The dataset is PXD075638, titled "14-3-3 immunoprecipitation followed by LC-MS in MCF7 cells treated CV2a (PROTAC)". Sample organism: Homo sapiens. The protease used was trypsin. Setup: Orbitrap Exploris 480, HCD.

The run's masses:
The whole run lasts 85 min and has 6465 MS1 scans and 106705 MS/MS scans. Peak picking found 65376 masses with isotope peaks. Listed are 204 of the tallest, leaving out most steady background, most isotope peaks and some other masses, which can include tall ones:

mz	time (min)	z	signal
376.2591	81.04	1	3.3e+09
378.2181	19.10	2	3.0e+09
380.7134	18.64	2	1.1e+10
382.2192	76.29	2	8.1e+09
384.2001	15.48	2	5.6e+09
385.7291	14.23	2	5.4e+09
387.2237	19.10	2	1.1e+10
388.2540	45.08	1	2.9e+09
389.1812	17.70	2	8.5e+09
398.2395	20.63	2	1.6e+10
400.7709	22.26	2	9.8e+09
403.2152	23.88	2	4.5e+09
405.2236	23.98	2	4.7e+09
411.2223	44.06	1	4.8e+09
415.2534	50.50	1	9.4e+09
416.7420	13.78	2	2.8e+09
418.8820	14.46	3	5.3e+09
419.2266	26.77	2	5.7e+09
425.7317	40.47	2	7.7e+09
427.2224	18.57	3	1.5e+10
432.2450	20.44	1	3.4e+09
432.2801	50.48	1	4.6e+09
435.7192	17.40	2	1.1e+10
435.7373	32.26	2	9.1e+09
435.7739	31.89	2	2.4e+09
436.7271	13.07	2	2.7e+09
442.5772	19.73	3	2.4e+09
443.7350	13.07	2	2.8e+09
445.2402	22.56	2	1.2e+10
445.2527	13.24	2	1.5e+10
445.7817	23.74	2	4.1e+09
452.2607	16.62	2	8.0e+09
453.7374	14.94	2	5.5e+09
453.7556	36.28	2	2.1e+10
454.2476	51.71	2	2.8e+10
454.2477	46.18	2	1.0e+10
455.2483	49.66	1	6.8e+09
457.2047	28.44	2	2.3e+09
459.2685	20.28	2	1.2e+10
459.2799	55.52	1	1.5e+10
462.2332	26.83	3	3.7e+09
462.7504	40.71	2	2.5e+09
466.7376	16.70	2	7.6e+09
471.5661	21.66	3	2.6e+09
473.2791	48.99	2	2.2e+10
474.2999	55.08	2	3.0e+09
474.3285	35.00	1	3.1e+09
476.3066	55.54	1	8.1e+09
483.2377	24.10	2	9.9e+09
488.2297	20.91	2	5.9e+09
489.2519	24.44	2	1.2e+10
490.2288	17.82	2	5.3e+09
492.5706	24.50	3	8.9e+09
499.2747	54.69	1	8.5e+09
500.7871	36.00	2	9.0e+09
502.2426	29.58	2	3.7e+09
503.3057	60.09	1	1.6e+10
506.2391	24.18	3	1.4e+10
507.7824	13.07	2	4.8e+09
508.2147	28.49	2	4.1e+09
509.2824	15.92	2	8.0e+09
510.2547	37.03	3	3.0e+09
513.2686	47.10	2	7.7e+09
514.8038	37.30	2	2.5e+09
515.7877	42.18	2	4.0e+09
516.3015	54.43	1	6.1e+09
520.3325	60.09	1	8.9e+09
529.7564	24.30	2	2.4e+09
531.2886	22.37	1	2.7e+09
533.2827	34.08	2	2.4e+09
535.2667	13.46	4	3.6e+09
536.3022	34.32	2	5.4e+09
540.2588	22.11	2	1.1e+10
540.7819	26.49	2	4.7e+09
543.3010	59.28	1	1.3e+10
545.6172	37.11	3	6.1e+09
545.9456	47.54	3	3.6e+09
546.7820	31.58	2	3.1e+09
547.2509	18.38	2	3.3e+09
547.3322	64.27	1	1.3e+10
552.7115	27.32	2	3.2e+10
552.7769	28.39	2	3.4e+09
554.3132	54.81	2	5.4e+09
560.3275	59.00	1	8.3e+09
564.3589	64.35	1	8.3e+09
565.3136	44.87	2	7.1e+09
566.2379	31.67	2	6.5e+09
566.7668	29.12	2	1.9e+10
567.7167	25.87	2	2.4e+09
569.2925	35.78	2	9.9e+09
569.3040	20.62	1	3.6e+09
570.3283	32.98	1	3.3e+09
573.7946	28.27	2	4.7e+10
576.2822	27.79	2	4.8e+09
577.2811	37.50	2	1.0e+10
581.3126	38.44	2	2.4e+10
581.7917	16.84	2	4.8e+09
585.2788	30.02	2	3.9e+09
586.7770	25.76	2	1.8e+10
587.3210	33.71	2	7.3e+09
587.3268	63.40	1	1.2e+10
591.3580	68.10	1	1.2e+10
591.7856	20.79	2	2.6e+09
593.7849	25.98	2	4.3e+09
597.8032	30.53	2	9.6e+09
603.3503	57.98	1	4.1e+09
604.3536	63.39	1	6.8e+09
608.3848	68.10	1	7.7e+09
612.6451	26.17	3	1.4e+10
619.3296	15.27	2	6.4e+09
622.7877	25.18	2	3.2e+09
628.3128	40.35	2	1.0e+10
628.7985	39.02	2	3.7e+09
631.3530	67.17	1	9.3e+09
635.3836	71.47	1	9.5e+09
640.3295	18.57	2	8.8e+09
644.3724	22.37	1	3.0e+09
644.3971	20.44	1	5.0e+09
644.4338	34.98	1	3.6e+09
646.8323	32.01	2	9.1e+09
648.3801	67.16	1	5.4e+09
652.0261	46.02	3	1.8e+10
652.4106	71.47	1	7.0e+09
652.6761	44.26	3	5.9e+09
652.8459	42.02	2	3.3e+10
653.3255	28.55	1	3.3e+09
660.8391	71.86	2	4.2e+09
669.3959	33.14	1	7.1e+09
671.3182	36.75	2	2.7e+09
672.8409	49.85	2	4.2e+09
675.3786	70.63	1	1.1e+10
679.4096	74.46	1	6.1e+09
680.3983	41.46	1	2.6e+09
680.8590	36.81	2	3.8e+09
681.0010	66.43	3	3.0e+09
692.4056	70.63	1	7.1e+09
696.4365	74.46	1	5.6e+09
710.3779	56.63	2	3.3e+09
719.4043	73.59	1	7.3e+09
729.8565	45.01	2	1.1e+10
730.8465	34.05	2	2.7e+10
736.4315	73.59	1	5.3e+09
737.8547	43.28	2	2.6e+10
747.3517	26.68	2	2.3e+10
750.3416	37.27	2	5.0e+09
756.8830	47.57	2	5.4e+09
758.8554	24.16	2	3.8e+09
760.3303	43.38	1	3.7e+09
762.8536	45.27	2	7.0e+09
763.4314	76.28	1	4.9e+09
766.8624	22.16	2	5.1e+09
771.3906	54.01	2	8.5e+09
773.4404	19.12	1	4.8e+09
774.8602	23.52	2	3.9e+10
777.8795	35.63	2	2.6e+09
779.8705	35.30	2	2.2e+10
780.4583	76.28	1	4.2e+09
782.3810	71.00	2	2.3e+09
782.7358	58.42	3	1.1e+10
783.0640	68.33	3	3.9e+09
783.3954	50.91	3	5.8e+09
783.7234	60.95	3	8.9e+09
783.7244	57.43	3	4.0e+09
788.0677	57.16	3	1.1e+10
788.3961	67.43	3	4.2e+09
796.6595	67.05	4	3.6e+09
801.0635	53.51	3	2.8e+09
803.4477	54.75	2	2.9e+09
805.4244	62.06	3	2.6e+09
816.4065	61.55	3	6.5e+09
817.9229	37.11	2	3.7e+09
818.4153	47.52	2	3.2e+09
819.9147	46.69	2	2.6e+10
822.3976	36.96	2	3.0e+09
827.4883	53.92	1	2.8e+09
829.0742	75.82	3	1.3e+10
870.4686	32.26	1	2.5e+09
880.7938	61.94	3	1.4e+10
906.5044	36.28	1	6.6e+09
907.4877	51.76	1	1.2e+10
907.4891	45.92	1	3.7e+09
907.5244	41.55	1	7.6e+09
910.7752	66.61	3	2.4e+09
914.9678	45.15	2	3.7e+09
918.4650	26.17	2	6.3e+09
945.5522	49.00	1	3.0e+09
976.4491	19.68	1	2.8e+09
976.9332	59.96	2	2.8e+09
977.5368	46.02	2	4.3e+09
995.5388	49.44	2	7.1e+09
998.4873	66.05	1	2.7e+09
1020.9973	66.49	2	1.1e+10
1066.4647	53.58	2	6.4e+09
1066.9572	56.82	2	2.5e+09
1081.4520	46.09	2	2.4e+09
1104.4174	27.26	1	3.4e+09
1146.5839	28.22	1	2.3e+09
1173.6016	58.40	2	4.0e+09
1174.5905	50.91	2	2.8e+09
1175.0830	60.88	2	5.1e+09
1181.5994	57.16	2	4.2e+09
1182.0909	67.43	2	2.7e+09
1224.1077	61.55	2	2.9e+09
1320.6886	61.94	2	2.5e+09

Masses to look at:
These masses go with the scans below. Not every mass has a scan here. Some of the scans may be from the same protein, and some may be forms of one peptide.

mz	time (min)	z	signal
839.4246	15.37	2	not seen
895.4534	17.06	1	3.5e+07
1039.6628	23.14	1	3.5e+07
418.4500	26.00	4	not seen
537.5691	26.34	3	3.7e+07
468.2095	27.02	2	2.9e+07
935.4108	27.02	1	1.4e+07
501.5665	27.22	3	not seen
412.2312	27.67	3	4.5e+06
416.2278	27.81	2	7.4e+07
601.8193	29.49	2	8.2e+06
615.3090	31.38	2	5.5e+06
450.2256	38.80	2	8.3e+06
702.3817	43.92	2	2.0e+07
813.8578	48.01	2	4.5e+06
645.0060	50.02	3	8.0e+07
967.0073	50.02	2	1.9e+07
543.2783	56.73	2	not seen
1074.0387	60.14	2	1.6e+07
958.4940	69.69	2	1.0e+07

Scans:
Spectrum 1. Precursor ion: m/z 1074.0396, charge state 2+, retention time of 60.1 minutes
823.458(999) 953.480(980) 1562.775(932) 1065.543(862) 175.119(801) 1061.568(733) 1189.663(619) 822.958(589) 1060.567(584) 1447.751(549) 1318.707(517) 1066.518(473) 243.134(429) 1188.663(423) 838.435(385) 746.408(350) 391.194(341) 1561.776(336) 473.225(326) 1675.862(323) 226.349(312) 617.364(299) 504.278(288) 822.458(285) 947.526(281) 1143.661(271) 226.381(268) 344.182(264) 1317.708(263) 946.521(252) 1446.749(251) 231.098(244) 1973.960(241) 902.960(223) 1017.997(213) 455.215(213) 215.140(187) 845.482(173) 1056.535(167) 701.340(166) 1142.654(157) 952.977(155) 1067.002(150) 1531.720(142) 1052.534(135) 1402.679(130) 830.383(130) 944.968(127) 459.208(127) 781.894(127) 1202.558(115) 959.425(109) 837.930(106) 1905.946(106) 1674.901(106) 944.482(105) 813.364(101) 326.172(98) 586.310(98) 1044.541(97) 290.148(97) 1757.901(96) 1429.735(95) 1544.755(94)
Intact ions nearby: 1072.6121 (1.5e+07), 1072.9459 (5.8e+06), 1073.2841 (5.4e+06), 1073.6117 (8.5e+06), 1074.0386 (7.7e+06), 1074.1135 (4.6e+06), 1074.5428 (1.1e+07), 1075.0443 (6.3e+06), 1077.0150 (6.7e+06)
Annotated peaks: 175.12 = y1 | 290.15 = y2 | 391.19 = y3 | 504.28 = y4 | 617.36 = y5 | 746.41 = y6 | 845.48 = y7 | 946.52 = y8 | 1060.57 = y9 | 1188.66 = y10 | 1317.71 = y11 | 1446.75 = y12 | 1561.78 = y13 | 837.93 = y14++ | 952.98 = y16++ | 243.13 = b2 | 344.18 = b3 | 473.23 = b4 | 586.31 = b5 | 701.34 = b6 | 830.38 = b7 | 959.43 = b8 | 1429.74 = y12-NH3 | 1544.76 = y13-NH3 | 326.17 = b3-H2O | 455.22 = b4-H2O | 215.14 = a2 | 231.10 = int(ET) | 459.21 = int(TELD) | 947.53 = y8 13C | 1061.57 = y9 13C | 1189.66 = y10 13C
Top hit: LETELDEEKNTVELLTDR
Probability correct: 0.99
Source protein: Cingulin (CGN, Q9P2M7)

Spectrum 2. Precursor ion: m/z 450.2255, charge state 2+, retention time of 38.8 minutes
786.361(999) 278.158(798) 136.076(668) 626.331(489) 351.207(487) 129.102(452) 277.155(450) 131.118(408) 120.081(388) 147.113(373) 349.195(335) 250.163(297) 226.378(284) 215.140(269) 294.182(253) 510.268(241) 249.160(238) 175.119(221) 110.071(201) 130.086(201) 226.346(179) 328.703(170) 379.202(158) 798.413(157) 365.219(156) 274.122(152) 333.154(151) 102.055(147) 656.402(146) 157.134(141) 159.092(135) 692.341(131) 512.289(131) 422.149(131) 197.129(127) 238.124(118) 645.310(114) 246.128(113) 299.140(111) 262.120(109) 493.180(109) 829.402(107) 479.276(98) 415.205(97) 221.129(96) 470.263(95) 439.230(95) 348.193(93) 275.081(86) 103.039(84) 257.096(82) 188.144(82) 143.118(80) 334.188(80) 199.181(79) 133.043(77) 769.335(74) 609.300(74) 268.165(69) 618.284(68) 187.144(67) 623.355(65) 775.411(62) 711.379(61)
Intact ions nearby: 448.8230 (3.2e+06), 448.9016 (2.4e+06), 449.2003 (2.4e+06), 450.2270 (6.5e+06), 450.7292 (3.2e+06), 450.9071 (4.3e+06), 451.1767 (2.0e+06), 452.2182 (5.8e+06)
Annotated peaks: 147.11 = y1 | 294.18 = y2 | 365.22 = y3 | 512.29 = y4 | 626.33 = y5 | 786.36 = y6 | 274.12 = b2 | 129.10 = y1-H2O | 130.09 = y1-NH3 | 277.16 = y2-NH3 | 348.19 = y3-NH3 | 609.30 = y5-NH3 | 769.34 = y6-NH3 | 246.13 = a2 | 333.15 = int(NFA) | 422.15 = int(C[Carbamidomethyl]NF) | 120.08 = immonium F | 133.04 = immonium C(cam)
Top hit: LC[Carbamidomethyl]NFAFK
Probability correct: 0.99
Source protein: Transcription factor HIVEP2 (HIVEP2, P31629)

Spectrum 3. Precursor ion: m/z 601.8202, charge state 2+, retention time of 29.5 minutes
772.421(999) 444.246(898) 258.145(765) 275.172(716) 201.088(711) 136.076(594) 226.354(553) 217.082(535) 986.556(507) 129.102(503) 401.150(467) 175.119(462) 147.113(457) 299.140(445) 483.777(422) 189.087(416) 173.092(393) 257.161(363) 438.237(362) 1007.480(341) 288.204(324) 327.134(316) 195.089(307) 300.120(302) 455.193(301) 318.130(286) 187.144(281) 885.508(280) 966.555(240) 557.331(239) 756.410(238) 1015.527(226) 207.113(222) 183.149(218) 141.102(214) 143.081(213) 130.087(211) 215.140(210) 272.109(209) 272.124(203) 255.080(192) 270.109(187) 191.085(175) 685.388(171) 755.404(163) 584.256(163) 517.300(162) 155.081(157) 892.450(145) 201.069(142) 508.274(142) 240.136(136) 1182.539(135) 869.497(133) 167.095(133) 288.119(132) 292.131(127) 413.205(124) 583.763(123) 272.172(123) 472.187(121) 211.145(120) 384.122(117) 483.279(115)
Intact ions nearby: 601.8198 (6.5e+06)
Annotated peaks: 147.11 = y1 | 444.25 = y4 | 557.33 = y5 | 685.39 = y6 | 772.42 = y7 | 885.51 = y8 | 986.56 = y9 | 217.08 = b2 | 318.13 = b3 | 129.10 = y1-H2O | 130.09 = y1-NH3 | 258.15 = y2-H2O | 300.12 = b3-H2O | 413.21 = b4-H2O | 189.09 = a2
Top hit: SETLSQLPAEK
Probability correct: 0.99
Source protein: Transcription factor HIVEP2 (HIVEP2, P31629)

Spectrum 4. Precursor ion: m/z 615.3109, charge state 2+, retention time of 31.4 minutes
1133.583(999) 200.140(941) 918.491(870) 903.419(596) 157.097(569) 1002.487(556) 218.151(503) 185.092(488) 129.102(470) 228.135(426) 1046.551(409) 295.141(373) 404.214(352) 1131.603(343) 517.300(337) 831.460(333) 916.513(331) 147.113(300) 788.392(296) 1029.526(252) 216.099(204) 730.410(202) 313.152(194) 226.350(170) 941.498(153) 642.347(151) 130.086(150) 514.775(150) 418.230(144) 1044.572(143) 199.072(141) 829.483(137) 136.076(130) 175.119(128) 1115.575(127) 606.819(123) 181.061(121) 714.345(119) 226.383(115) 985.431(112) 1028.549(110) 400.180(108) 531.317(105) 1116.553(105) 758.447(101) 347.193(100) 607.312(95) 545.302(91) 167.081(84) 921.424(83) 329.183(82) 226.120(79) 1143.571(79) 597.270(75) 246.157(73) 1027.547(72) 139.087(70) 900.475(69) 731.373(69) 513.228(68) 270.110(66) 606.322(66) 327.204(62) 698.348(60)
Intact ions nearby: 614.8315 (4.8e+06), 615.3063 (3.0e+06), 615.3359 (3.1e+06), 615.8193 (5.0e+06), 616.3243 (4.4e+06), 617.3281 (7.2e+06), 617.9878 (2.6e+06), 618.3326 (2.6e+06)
Annotated peaks: 175.12 = y1 | 246.16 = y2 | 545.30 = y5 | 731.37 = y7 | 788.39 = y8 | 903.42 = y9 | 1002.49 = y10 | 1115.58 = y11 | 228.14 = b2 | 327.20 = b3 | 714.35 = y7-NH3 | 200.14 = a2
Top hit: [Carbamidomethyl]-GLVDGGEAVEAR
Probability correct: 0.80
Source protein: Cingulin (CGN, Q9P2M7), if the peptide is right

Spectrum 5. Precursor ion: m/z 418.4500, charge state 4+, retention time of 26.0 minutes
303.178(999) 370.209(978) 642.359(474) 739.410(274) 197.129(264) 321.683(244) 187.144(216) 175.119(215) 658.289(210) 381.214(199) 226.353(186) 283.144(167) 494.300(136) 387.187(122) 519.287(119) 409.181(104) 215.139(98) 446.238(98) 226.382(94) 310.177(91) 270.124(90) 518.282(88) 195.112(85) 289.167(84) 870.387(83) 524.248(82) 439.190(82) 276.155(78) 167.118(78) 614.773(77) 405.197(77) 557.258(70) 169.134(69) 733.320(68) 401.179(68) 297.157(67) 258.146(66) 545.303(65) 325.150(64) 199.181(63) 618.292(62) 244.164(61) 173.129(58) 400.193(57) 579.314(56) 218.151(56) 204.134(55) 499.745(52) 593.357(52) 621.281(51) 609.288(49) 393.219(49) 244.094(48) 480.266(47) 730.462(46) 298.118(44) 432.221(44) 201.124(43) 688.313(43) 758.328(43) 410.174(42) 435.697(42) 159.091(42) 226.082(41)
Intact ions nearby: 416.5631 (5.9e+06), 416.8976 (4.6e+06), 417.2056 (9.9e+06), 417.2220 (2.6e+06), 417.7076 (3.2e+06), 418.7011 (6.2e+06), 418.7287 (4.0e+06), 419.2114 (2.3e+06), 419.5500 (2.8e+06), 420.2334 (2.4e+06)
Annotated peaks: 175.12 = y1 | 303.18 = y2 | 432.22 = y3 | 870.39 = y6 | 435.70 = y6++ | 499.75 = y7++ | 557.26 = y8++ | 614.77 = y9++ | 658.29 = y10++ | 439.19 = y10+++ | 215.14 = a2 | 159.09 = immonium W
Top hit: EILSDDKHDWEQR
Probability correct: 0.99
Source protein: CLIP-associating protein 1 (CLASP1, Q7Z460)

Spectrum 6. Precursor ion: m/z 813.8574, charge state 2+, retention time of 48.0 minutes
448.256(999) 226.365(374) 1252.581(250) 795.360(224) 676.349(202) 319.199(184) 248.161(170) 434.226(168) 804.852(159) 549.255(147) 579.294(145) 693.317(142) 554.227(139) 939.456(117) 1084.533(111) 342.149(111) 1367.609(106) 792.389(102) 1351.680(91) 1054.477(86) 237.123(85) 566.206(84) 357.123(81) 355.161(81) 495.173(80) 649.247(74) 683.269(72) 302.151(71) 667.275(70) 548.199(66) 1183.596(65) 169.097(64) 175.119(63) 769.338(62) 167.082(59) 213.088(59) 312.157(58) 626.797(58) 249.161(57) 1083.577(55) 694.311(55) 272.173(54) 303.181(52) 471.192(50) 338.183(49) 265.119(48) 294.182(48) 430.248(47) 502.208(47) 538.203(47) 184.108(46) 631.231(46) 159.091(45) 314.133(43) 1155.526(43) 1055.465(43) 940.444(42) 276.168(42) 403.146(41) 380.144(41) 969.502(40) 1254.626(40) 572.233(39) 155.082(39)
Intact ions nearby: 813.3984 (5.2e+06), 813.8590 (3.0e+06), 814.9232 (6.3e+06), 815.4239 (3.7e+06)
Annotated peaks: 175.12 = y1 | 276.17 = y2 | 693.32 = y6 | 792.39 = y7 | 939.46 = y8 | 1054.48 = y9 | 1155.53 = y10 | 1252.58 = y11 | 626.80 = y11++ | 1367.61 = y12 | 357.12 = b3-H2O | 804.85 = prec-H2O++
Top hit: QMDPTDFVNSSETR
Probability correct: 0.99
Source protein: CLIP-associating protein 1 (CLASP1, Q7Z460)

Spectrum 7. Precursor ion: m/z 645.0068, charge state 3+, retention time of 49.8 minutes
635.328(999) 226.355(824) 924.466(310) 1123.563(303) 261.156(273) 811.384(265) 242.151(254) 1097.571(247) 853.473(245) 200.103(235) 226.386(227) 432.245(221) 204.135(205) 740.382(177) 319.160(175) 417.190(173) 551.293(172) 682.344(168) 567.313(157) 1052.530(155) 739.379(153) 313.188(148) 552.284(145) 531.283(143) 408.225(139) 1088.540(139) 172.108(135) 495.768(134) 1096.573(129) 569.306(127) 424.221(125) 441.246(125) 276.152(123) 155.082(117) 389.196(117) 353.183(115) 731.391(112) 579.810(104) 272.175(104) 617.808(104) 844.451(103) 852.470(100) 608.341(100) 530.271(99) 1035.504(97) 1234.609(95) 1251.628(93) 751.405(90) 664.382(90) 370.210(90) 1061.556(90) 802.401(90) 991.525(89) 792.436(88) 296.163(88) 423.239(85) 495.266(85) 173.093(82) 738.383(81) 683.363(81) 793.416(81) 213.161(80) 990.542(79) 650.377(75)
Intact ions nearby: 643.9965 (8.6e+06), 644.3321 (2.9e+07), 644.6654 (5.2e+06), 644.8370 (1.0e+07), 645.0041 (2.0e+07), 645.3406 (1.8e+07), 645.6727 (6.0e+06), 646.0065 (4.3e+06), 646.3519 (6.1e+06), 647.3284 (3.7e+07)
Annotated peaks: 276.15 = y2 | 567.31 = y4 | 682.34 = y5 | 811.38 = y6 | 924.47 = y7 | 1052.53 = y8 | 1123.56 = y9 | 1251.63 = y10 | 200.10 = b2 | 313.19 = b3 | 441.25 = b4 | 569.31 = b5 | 1035.50 = y8-NH3 | 1234.61 = y10-NH3 | 617.81 = y10-NH3++ | 738.38 = y12-NH3++ | 802.40 = y13-NH3++ | 296.16 = b3-NH3 | 423.24 = b4-H2O | 424.22 = b4-NH3 | 551.29 = b5-H2O | 552.28 = b5-NH3 | 664.38 = b6-H2O | 792.44 = b7-H2O | 793.42 = b7-NH3 | 991.53 = b9-H2O | 172.11 = a2 | 370.21 = int(LQQ)
Top hit: QALQQLQAQLEDYKEK
Probability correct: 0.99
Source protein: Cingulin (CGN, Q9P2M7)

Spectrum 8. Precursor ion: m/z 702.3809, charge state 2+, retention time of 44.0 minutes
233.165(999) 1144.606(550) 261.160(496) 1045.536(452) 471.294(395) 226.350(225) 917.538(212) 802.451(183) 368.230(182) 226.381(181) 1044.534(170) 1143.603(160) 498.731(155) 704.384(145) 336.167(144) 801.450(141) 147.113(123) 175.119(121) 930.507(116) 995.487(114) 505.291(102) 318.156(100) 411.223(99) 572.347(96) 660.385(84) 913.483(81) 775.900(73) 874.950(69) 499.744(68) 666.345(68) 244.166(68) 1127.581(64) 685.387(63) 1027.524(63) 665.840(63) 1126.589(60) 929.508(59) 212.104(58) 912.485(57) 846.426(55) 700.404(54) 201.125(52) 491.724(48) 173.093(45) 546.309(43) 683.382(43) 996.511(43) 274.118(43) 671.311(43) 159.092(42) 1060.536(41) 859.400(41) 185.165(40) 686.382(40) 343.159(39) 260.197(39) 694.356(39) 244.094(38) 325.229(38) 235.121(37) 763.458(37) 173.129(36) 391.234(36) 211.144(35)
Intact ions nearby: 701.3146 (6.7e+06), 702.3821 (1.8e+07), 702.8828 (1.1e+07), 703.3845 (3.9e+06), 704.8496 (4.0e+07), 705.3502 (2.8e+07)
Annotated peaks: 147.11 = y1 | 260.20 = y2 | 471.29 = y4 | 572.35 = y5 | 700.40 = y6 | 801.45 = y7 | 929.51 = y8 | 1044.53 = y9 | 1143.60 = y10 | 261.16 = b2 | 912.49 = y8-NH3 | 233.17 = a2
Top hit: FIVDQTQTPNLK
Probability correct: 0.99
Source protein: CLIP-associating protein 1 (CLASP1, Q7Z460)

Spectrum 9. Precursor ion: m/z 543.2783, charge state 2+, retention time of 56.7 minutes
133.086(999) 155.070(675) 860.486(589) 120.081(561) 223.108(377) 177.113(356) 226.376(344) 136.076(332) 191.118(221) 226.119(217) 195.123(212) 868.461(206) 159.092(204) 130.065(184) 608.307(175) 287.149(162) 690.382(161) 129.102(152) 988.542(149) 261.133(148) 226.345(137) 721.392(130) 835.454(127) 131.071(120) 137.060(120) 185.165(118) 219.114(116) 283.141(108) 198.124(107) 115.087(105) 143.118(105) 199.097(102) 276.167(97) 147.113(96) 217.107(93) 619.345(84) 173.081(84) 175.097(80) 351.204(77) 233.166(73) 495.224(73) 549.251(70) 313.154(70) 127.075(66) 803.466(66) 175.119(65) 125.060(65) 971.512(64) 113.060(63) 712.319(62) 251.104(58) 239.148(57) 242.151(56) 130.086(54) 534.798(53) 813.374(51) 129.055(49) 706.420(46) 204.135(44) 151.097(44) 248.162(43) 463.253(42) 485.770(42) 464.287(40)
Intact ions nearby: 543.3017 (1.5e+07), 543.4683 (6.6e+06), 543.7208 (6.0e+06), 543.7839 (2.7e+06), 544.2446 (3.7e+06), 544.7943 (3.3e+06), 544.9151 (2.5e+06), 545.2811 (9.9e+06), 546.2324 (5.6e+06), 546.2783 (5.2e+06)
Annotated peaks: 147.11 = y1 | 204.14 = y2 | 351.20 = y3 | 464.29 = y4 | 706.42 = y6 | 835.45 = y7 | 251.10 = b2 | 129.10 = y1-H2O | 130.09 = y1-NH3 | 223.11 = a2 | 120.08 = immonium F | 136.08 = immonium Y
Top hit: SYEEIIFGK
Probability correct: 0.99
Source protein: Transcription factor HIVEP2 (HIVEP2, P31629)

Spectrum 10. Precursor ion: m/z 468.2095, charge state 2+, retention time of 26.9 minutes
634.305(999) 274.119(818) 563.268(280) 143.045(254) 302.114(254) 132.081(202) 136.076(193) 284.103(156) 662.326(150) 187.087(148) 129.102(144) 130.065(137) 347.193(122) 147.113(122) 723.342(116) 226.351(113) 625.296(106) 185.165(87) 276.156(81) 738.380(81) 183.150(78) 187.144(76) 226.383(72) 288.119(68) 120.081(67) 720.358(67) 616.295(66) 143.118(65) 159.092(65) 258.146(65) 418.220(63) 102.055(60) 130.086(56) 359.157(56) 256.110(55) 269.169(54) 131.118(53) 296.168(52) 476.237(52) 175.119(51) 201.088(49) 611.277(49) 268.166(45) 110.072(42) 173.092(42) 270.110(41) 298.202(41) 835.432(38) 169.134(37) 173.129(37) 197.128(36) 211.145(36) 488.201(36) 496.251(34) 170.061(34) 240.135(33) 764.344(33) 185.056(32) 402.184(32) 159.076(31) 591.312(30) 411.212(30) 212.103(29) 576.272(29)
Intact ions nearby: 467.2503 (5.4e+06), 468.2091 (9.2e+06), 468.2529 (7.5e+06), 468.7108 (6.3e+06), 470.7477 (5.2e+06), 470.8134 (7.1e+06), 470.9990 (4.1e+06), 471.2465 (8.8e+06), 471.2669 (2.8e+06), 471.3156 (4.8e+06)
Annotated peaks: 147.11 = y1 | 276.16 = y2 | 347.19 = y3 | 476.24 = y4 | 563.27 = y5 | 634.31 = y6 | 302.11 = b2 | 129.10 = y1-H2O | 130.09 = y1-NH3 | 258.15 = y2-H2O | 616.30 = y6-H2O | 402.18 = y7-NH3++ | 284.10 = b2-H2O | 274.12 = a2 | 159.08 = int(AS) | 173.09 = int(EA-CO) | 201.09 = int(EA) | 270.11 = int(ASE-H2O) | 288.12 = int(ASE) | 359.16 = int(ASEA) | 102.06 = immonium E | 159.09 = immonium W
Top hit: DWASEAEK
Probability correct: 0.99
Source protein: Cingulin (CGN, Q9P2M7)

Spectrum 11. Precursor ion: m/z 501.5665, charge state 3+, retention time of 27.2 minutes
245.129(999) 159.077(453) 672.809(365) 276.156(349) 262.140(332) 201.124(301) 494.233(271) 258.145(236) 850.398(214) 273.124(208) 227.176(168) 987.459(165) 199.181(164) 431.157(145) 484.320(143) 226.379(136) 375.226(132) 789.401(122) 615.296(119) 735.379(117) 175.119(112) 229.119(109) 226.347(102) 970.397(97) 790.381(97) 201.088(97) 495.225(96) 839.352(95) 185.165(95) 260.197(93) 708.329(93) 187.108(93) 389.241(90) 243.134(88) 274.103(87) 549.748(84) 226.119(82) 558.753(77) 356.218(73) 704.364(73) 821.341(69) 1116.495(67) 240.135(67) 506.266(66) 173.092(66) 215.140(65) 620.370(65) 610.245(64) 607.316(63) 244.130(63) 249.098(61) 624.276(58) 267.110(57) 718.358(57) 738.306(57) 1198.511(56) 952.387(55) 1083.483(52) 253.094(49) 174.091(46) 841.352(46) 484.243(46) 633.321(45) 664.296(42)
Annotated peaks: 262.14 = y2 | 375.23 = y3 | 506.27 = y4 | 607.32 = y5 | 735.38 = y6 | 850.40 = y7 | 987.46 = y8 | 494.23 = y8++ | 1116.50 = y9 | 558.75 = y9++ | 615.30 = y10++ | 672.81 = y11++ | 708.33 = y12++ | 159.08 = b2 | 274.10 = b3 | 244.13 = y2-H2O | 549.75 = y9-H2O++ | 664.30 = y11-NH3++
Top hit: SADLEHDQTMLDK
Probability correct: 0.99
Source protein: CLIP-associating protein 1 (CLASP1, Q7Z460)

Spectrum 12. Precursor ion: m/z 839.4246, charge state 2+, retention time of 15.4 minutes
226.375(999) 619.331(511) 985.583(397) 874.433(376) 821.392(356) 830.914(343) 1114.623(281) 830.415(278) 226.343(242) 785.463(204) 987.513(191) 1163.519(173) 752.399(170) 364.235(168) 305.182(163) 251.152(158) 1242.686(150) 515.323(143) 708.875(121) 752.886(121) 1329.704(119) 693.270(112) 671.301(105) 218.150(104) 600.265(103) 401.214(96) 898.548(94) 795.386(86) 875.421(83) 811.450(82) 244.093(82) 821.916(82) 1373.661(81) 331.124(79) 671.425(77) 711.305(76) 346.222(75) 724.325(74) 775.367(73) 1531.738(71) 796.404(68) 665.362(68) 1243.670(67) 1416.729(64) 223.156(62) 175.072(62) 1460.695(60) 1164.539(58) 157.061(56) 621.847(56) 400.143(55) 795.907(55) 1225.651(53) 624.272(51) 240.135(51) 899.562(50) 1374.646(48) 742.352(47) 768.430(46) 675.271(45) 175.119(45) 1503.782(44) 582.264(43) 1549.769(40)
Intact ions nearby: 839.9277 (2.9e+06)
Annotated peaks: 218.15 = y2 | 305.18 = y3 | 515.32 = y5 | 671.43 = y6 | 785.46 = y7 | 898.55 = y8 | 985.58 = y9 | 1114.62 = y10 | 1242.69 = y11 | 621.85 = y11++ | 1329.70 = y12 | 665.36 = y12++ | 1416.73 = y13 | 708.88 = y13++ | 1503.78 = y14 | 752.40 = y14++ | 795.91 = y15++ | 175.07 = b2 | 693.27 = b7 | 1163.52 = b11 | 582.26 = b11++ | 1373.66 = b13 | 1460.70 = b14 | 1531.74 = b15 | 768.43 = y7-NH3 | 1225.65 = y11-NH3 | 157.06 = b2-H2O | 244.09 = b3-H2O | 331.12 = b4-H2O | 675.27 = b7-H2O | 830.42 = prec-H2O++ | 830.91 = prec-NH3++ | 796.40 = y15++ 13C
Top hit: SSSSSQESLNRPLSAK
Probability correct: 0.99
Source protein: CLIP-associating protein 1 (CLASP1, Q7Z460)

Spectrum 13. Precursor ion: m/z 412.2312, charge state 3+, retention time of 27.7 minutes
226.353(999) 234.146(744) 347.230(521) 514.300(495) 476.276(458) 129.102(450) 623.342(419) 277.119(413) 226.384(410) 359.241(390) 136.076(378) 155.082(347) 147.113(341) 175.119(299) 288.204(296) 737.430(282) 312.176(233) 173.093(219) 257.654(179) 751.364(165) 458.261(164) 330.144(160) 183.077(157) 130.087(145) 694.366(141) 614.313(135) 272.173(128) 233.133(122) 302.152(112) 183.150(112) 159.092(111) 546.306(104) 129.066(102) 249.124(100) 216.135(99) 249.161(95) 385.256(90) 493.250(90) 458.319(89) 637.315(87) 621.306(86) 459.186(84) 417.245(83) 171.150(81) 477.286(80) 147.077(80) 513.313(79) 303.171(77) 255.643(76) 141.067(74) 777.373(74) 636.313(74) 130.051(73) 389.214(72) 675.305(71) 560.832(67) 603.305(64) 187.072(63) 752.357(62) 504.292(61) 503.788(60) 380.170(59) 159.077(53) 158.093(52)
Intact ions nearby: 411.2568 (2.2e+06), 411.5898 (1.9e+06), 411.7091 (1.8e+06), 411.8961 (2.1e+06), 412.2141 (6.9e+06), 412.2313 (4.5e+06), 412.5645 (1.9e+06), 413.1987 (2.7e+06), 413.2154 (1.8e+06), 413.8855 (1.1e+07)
Annotated peaks: 175.12 = y1 | 288.20 = y2 | 417.25 = y3 | 514.30 = y4 | 257.65 = y4++ | 380.17 = b3 | 493.25 = b4 | 621.31 = b5 | 158.09 = y1-NH3 | 476.28 = y8-NH3++ | 603.31 = b5-H2O | 302.15 = b5-H2O++
Top hit: QHNIQVPEIR via the M+1 peak
Probability correct: 0.99
Source protein: Transcription factor HIVEP2 (HIVEP2, P31629)

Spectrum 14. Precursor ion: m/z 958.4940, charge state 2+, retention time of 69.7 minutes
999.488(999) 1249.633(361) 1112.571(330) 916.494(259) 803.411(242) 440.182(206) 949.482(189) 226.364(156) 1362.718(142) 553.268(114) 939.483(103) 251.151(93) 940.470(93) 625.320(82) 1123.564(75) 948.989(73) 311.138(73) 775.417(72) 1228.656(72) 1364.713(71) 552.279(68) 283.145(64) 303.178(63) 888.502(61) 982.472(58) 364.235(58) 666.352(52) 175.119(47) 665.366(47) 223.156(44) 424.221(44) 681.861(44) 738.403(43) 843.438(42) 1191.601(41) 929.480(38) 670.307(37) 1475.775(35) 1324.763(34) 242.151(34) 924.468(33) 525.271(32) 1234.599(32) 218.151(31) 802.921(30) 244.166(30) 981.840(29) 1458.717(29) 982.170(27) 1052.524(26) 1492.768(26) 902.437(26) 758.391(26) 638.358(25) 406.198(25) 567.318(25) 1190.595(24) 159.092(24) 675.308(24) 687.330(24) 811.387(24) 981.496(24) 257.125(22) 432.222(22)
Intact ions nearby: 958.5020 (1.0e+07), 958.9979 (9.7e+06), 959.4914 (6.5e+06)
Relative to scan 7, the neutral mass is about 17.03 Da lighter. Shared peaks include that scan's y4, y6, y7, y8 and y9. Moved by the same mass: that scan's b4 to 424.22, b5 to 552.28.
Annotated peaks: 567.32 = y4 | 811.39 = y6 | 924.47 = y7 | 1052.52 = y8 | 1123.56 = y9 | 1364.71 = y11 | 1492.77 = y12 | 424.22 = b4 | 552.28 = b5 | 665.37 = b6 | 1234.60 = y10-NH3 | 775.42 = b7-H2O | 949.48 = prec-H2O++
Top hit: [Gln->pyro-Glu]-QALQQLQAQLEDYKEK
Probability correct: 0.90
Source protein: Cingulin (CGN, Q9P2M7)

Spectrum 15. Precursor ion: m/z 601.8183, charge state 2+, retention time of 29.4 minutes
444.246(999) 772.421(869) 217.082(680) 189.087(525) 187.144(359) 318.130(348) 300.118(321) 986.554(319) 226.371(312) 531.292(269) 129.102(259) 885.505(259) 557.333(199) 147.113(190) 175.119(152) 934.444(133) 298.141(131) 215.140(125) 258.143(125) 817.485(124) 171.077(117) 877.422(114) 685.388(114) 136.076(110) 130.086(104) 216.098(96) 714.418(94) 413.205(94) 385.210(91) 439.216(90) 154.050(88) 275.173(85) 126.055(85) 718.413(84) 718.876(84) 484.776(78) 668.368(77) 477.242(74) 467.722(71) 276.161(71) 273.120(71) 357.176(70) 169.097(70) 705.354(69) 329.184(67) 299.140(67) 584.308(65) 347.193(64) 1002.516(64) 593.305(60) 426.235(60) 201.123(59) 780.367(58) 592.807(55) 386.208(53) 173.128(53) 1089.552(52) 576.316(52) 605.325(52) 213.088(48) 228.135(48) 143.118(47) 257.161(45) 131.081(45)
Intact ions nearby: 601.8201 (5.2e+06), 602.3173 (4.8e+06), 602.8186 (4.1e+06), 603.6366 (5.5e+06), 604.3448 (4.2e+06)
Same precursor as scan 3 and at about the same time. Shared peaks include scan 3's b3, y1, y4, y5, y6, y7, y8 and y9.
Annotated peaks: 147.11 = y1 | 347.19 = y3 | 444.25 = y4 | 557.33 = y5 | 685.39 = y6 | 772.42 = y7 | 885.51 = y8 | 986.55 = y9 | 217.08 = b2 | 318.13 = b3 | 129.10 = y1-H2O | 130.09 = y1-NH3 | 258.14 = y2-H2O | 329.18 = y3-H2O | 426.24 = y4-H2O | 668.37 = y6-NH3 | 484.78 = y9-H2O++ | 300.12 = b3-H2O | 413.21 = b4-H2O | 189.09 = a2 | 592.81 = prec-H2O++ | 593.31 = prec-NH3++ | 169.10 = int(PA) | 173.13 = int(LS-CO) | 187.14 = int(TL-CO) | 201.12 = int(LS) | 215.14 = int(TL) | 216.10 = int(SQ) | 298.14 = int(PAE)
Top hit: SETLSQLPAEK
Probability correct: 0.99
Source protein: Transcription factor HIVEP2 (HIVEP2, P31629)

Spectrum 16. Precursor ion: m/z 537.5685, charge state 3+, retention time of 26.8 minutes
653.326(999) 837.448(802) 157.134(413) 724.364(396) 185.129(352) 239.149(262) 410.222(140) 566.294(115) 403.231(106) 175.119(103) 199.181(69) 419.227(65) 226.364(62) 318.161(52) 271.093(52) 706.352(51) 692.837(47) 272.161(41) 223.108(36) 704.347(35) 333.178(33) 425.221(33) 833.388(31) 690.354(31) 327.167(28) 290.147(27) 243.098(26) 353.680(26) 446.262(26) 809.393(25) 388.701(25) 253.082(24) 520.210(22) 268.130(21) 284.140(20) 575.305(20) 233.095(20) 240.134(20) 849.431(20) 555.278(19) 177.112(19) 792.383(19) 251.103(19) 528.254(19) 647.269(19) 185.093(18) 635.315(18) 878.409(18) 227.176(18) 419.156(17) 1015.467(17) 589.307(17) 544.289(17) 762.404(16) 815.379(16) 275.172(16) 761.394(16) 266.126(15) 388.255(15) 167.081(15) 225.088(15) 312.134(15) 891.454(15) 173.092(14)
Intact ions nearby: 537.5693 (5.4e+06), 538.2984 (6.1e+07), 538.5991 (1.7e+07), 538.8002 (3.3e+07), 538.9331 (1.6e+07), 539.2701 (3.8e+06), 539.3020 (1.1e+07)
Annotated peaks: 333.18 = y3 | 446.26 = y4 | 575.31 = y5 | 704.35 = y6 | 833.39 = y7 | 647.27 = b5 | 815.38 = y7-H2O | 251.10 = b4-NH3++ | 233.10 = a2
Top hit: MEKEEMEEELGEK
Probability correct: 0.90
Source protein: Cingulin (CGN, Q9P2M7)

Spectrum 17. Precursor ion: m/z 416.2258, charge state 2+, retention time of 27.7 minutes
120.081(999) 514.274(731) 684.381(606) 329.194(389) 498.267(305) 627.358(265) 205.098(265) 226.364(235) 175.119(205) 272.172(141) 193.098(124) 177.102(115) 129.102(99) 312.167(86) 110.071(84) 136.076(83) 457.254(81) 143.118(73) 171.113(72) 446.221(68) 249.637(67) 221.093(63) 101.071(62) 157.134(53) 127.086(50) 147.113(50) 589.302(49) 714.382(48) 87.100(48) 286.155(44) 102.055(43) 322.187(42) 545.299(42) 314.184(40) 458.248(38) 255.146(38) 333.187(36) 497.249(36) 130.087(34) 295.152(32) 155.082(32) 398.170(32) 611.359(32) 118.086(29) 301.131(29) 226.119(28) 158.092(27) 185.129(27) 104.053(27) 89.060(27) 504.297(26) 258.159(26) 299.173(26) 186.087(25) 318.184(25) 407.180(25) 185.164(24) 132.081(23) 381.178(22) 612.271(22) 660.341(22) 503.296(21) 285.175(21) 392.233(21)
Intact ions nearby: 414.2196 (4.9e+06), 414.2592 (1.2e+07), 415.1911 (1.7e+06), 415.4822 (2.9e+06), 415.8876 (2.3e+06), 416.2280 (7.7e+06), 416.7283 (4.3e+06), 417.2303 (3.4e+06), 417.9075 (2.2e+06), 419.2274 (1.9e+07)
Annotated peaks: 175.12 = y1 | 329.19 = y3 | 457.25 = y4 | 514.27 = y5 | 627.36 = y6 | 314.18 = y6++ | 684.38 = y7 | 205.10 = b2 | 318.18 = b3 | 158.09 = y1-NH3 | 312.17 = y3-NH3 | 497.25 = y5-NH3 | 177.10 = a2 | 127.09 = int(PG-CO) | 143.12 = int(GL-CO) | 155.08 = int(PG) | 171.11 = int(GL) | 186.09 = int(GQ) | 226.12 = int(QP) | 299.17 = int(LGQ) | 101.07 = immonium Q | 120.08 = immonium F
Top hit: FGLGQPGR
Probability correct: 0.98
Source protein: CLIP-associating protein 1 (CLASP1, Q7Z460)

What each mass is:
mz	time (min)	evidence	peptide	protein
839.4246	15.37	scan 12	SSSSSQESLNRPLSAK	CLASP1
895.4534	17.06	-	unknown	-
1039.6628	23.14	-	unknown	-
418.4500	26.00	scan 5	EILSDDKHDWEQR	CLASP1
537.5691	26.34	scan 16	MEKEEMEEELGEK	CGN
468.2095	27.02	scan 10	DWASEAEK	CGN
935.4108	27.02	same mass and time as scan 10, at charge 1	DWASEAEK	CGN
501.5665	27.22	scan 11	SADLEHDQTMLDK	CLASP1
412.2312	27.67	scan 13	QHNIQVPEIR via the M+1 peak	HIVEP2
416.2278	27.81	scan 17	FGLGQPGR	CLASP1
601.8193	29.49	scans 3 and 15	SETLSQLPAEK	HIVEP2
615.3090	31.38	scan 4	[Carbamidomethyl]-GLVDGGEAVEAR (uncertain)	CGN, if the peptide is right
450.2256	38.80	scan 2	LC[Carbamidomethyl]NFAFK	HIVEP2
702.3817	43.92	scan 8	FIVDQTQTPNLK	CLASP1
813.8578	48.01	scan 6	QMDPTDFVNSSETR	CLASP1
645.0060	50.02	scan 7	QALQQLQAQLEDYKEK	CGN
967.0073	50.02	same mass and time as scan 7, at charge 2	QALQQLQAQLEDYKEK	CGN
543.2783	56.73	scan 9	SYEEIIFGK	HIVEP2
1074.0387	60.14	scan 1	LETELDEEKNTVELLTDR	CGN
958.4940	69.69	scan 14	[Gln->pyro-Glu]-QALQQLQAQLEDYKEK	CGN

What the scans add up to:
- Scans 1, 7, 10, 14 and 16: 4 peptides of Cingulin (CGN, Q9P2M7). These scans cover residues 594-606, 867-882, 896-903 and 974-991 of its 1203 residues. Scan 4 may belong here too.
- Scans 2, 3, 9, 13 and 15: 4 peptides of Transcription factor HIVEP2 (HIVEP2, P31629). These scans cover residues 420-428, 883-892, 924-934 and 1831-1837 of its 2446 residues.
- Scans 5, 6, 8, 11, 12 and 17: 6 peptides of CLIP-associating protein 1 (CLASP1, Q7Z460). These scans cover residues 37-49, 329-341, 555-570, 776-783, 982-993 and 1008-1021 of its 1538 residues.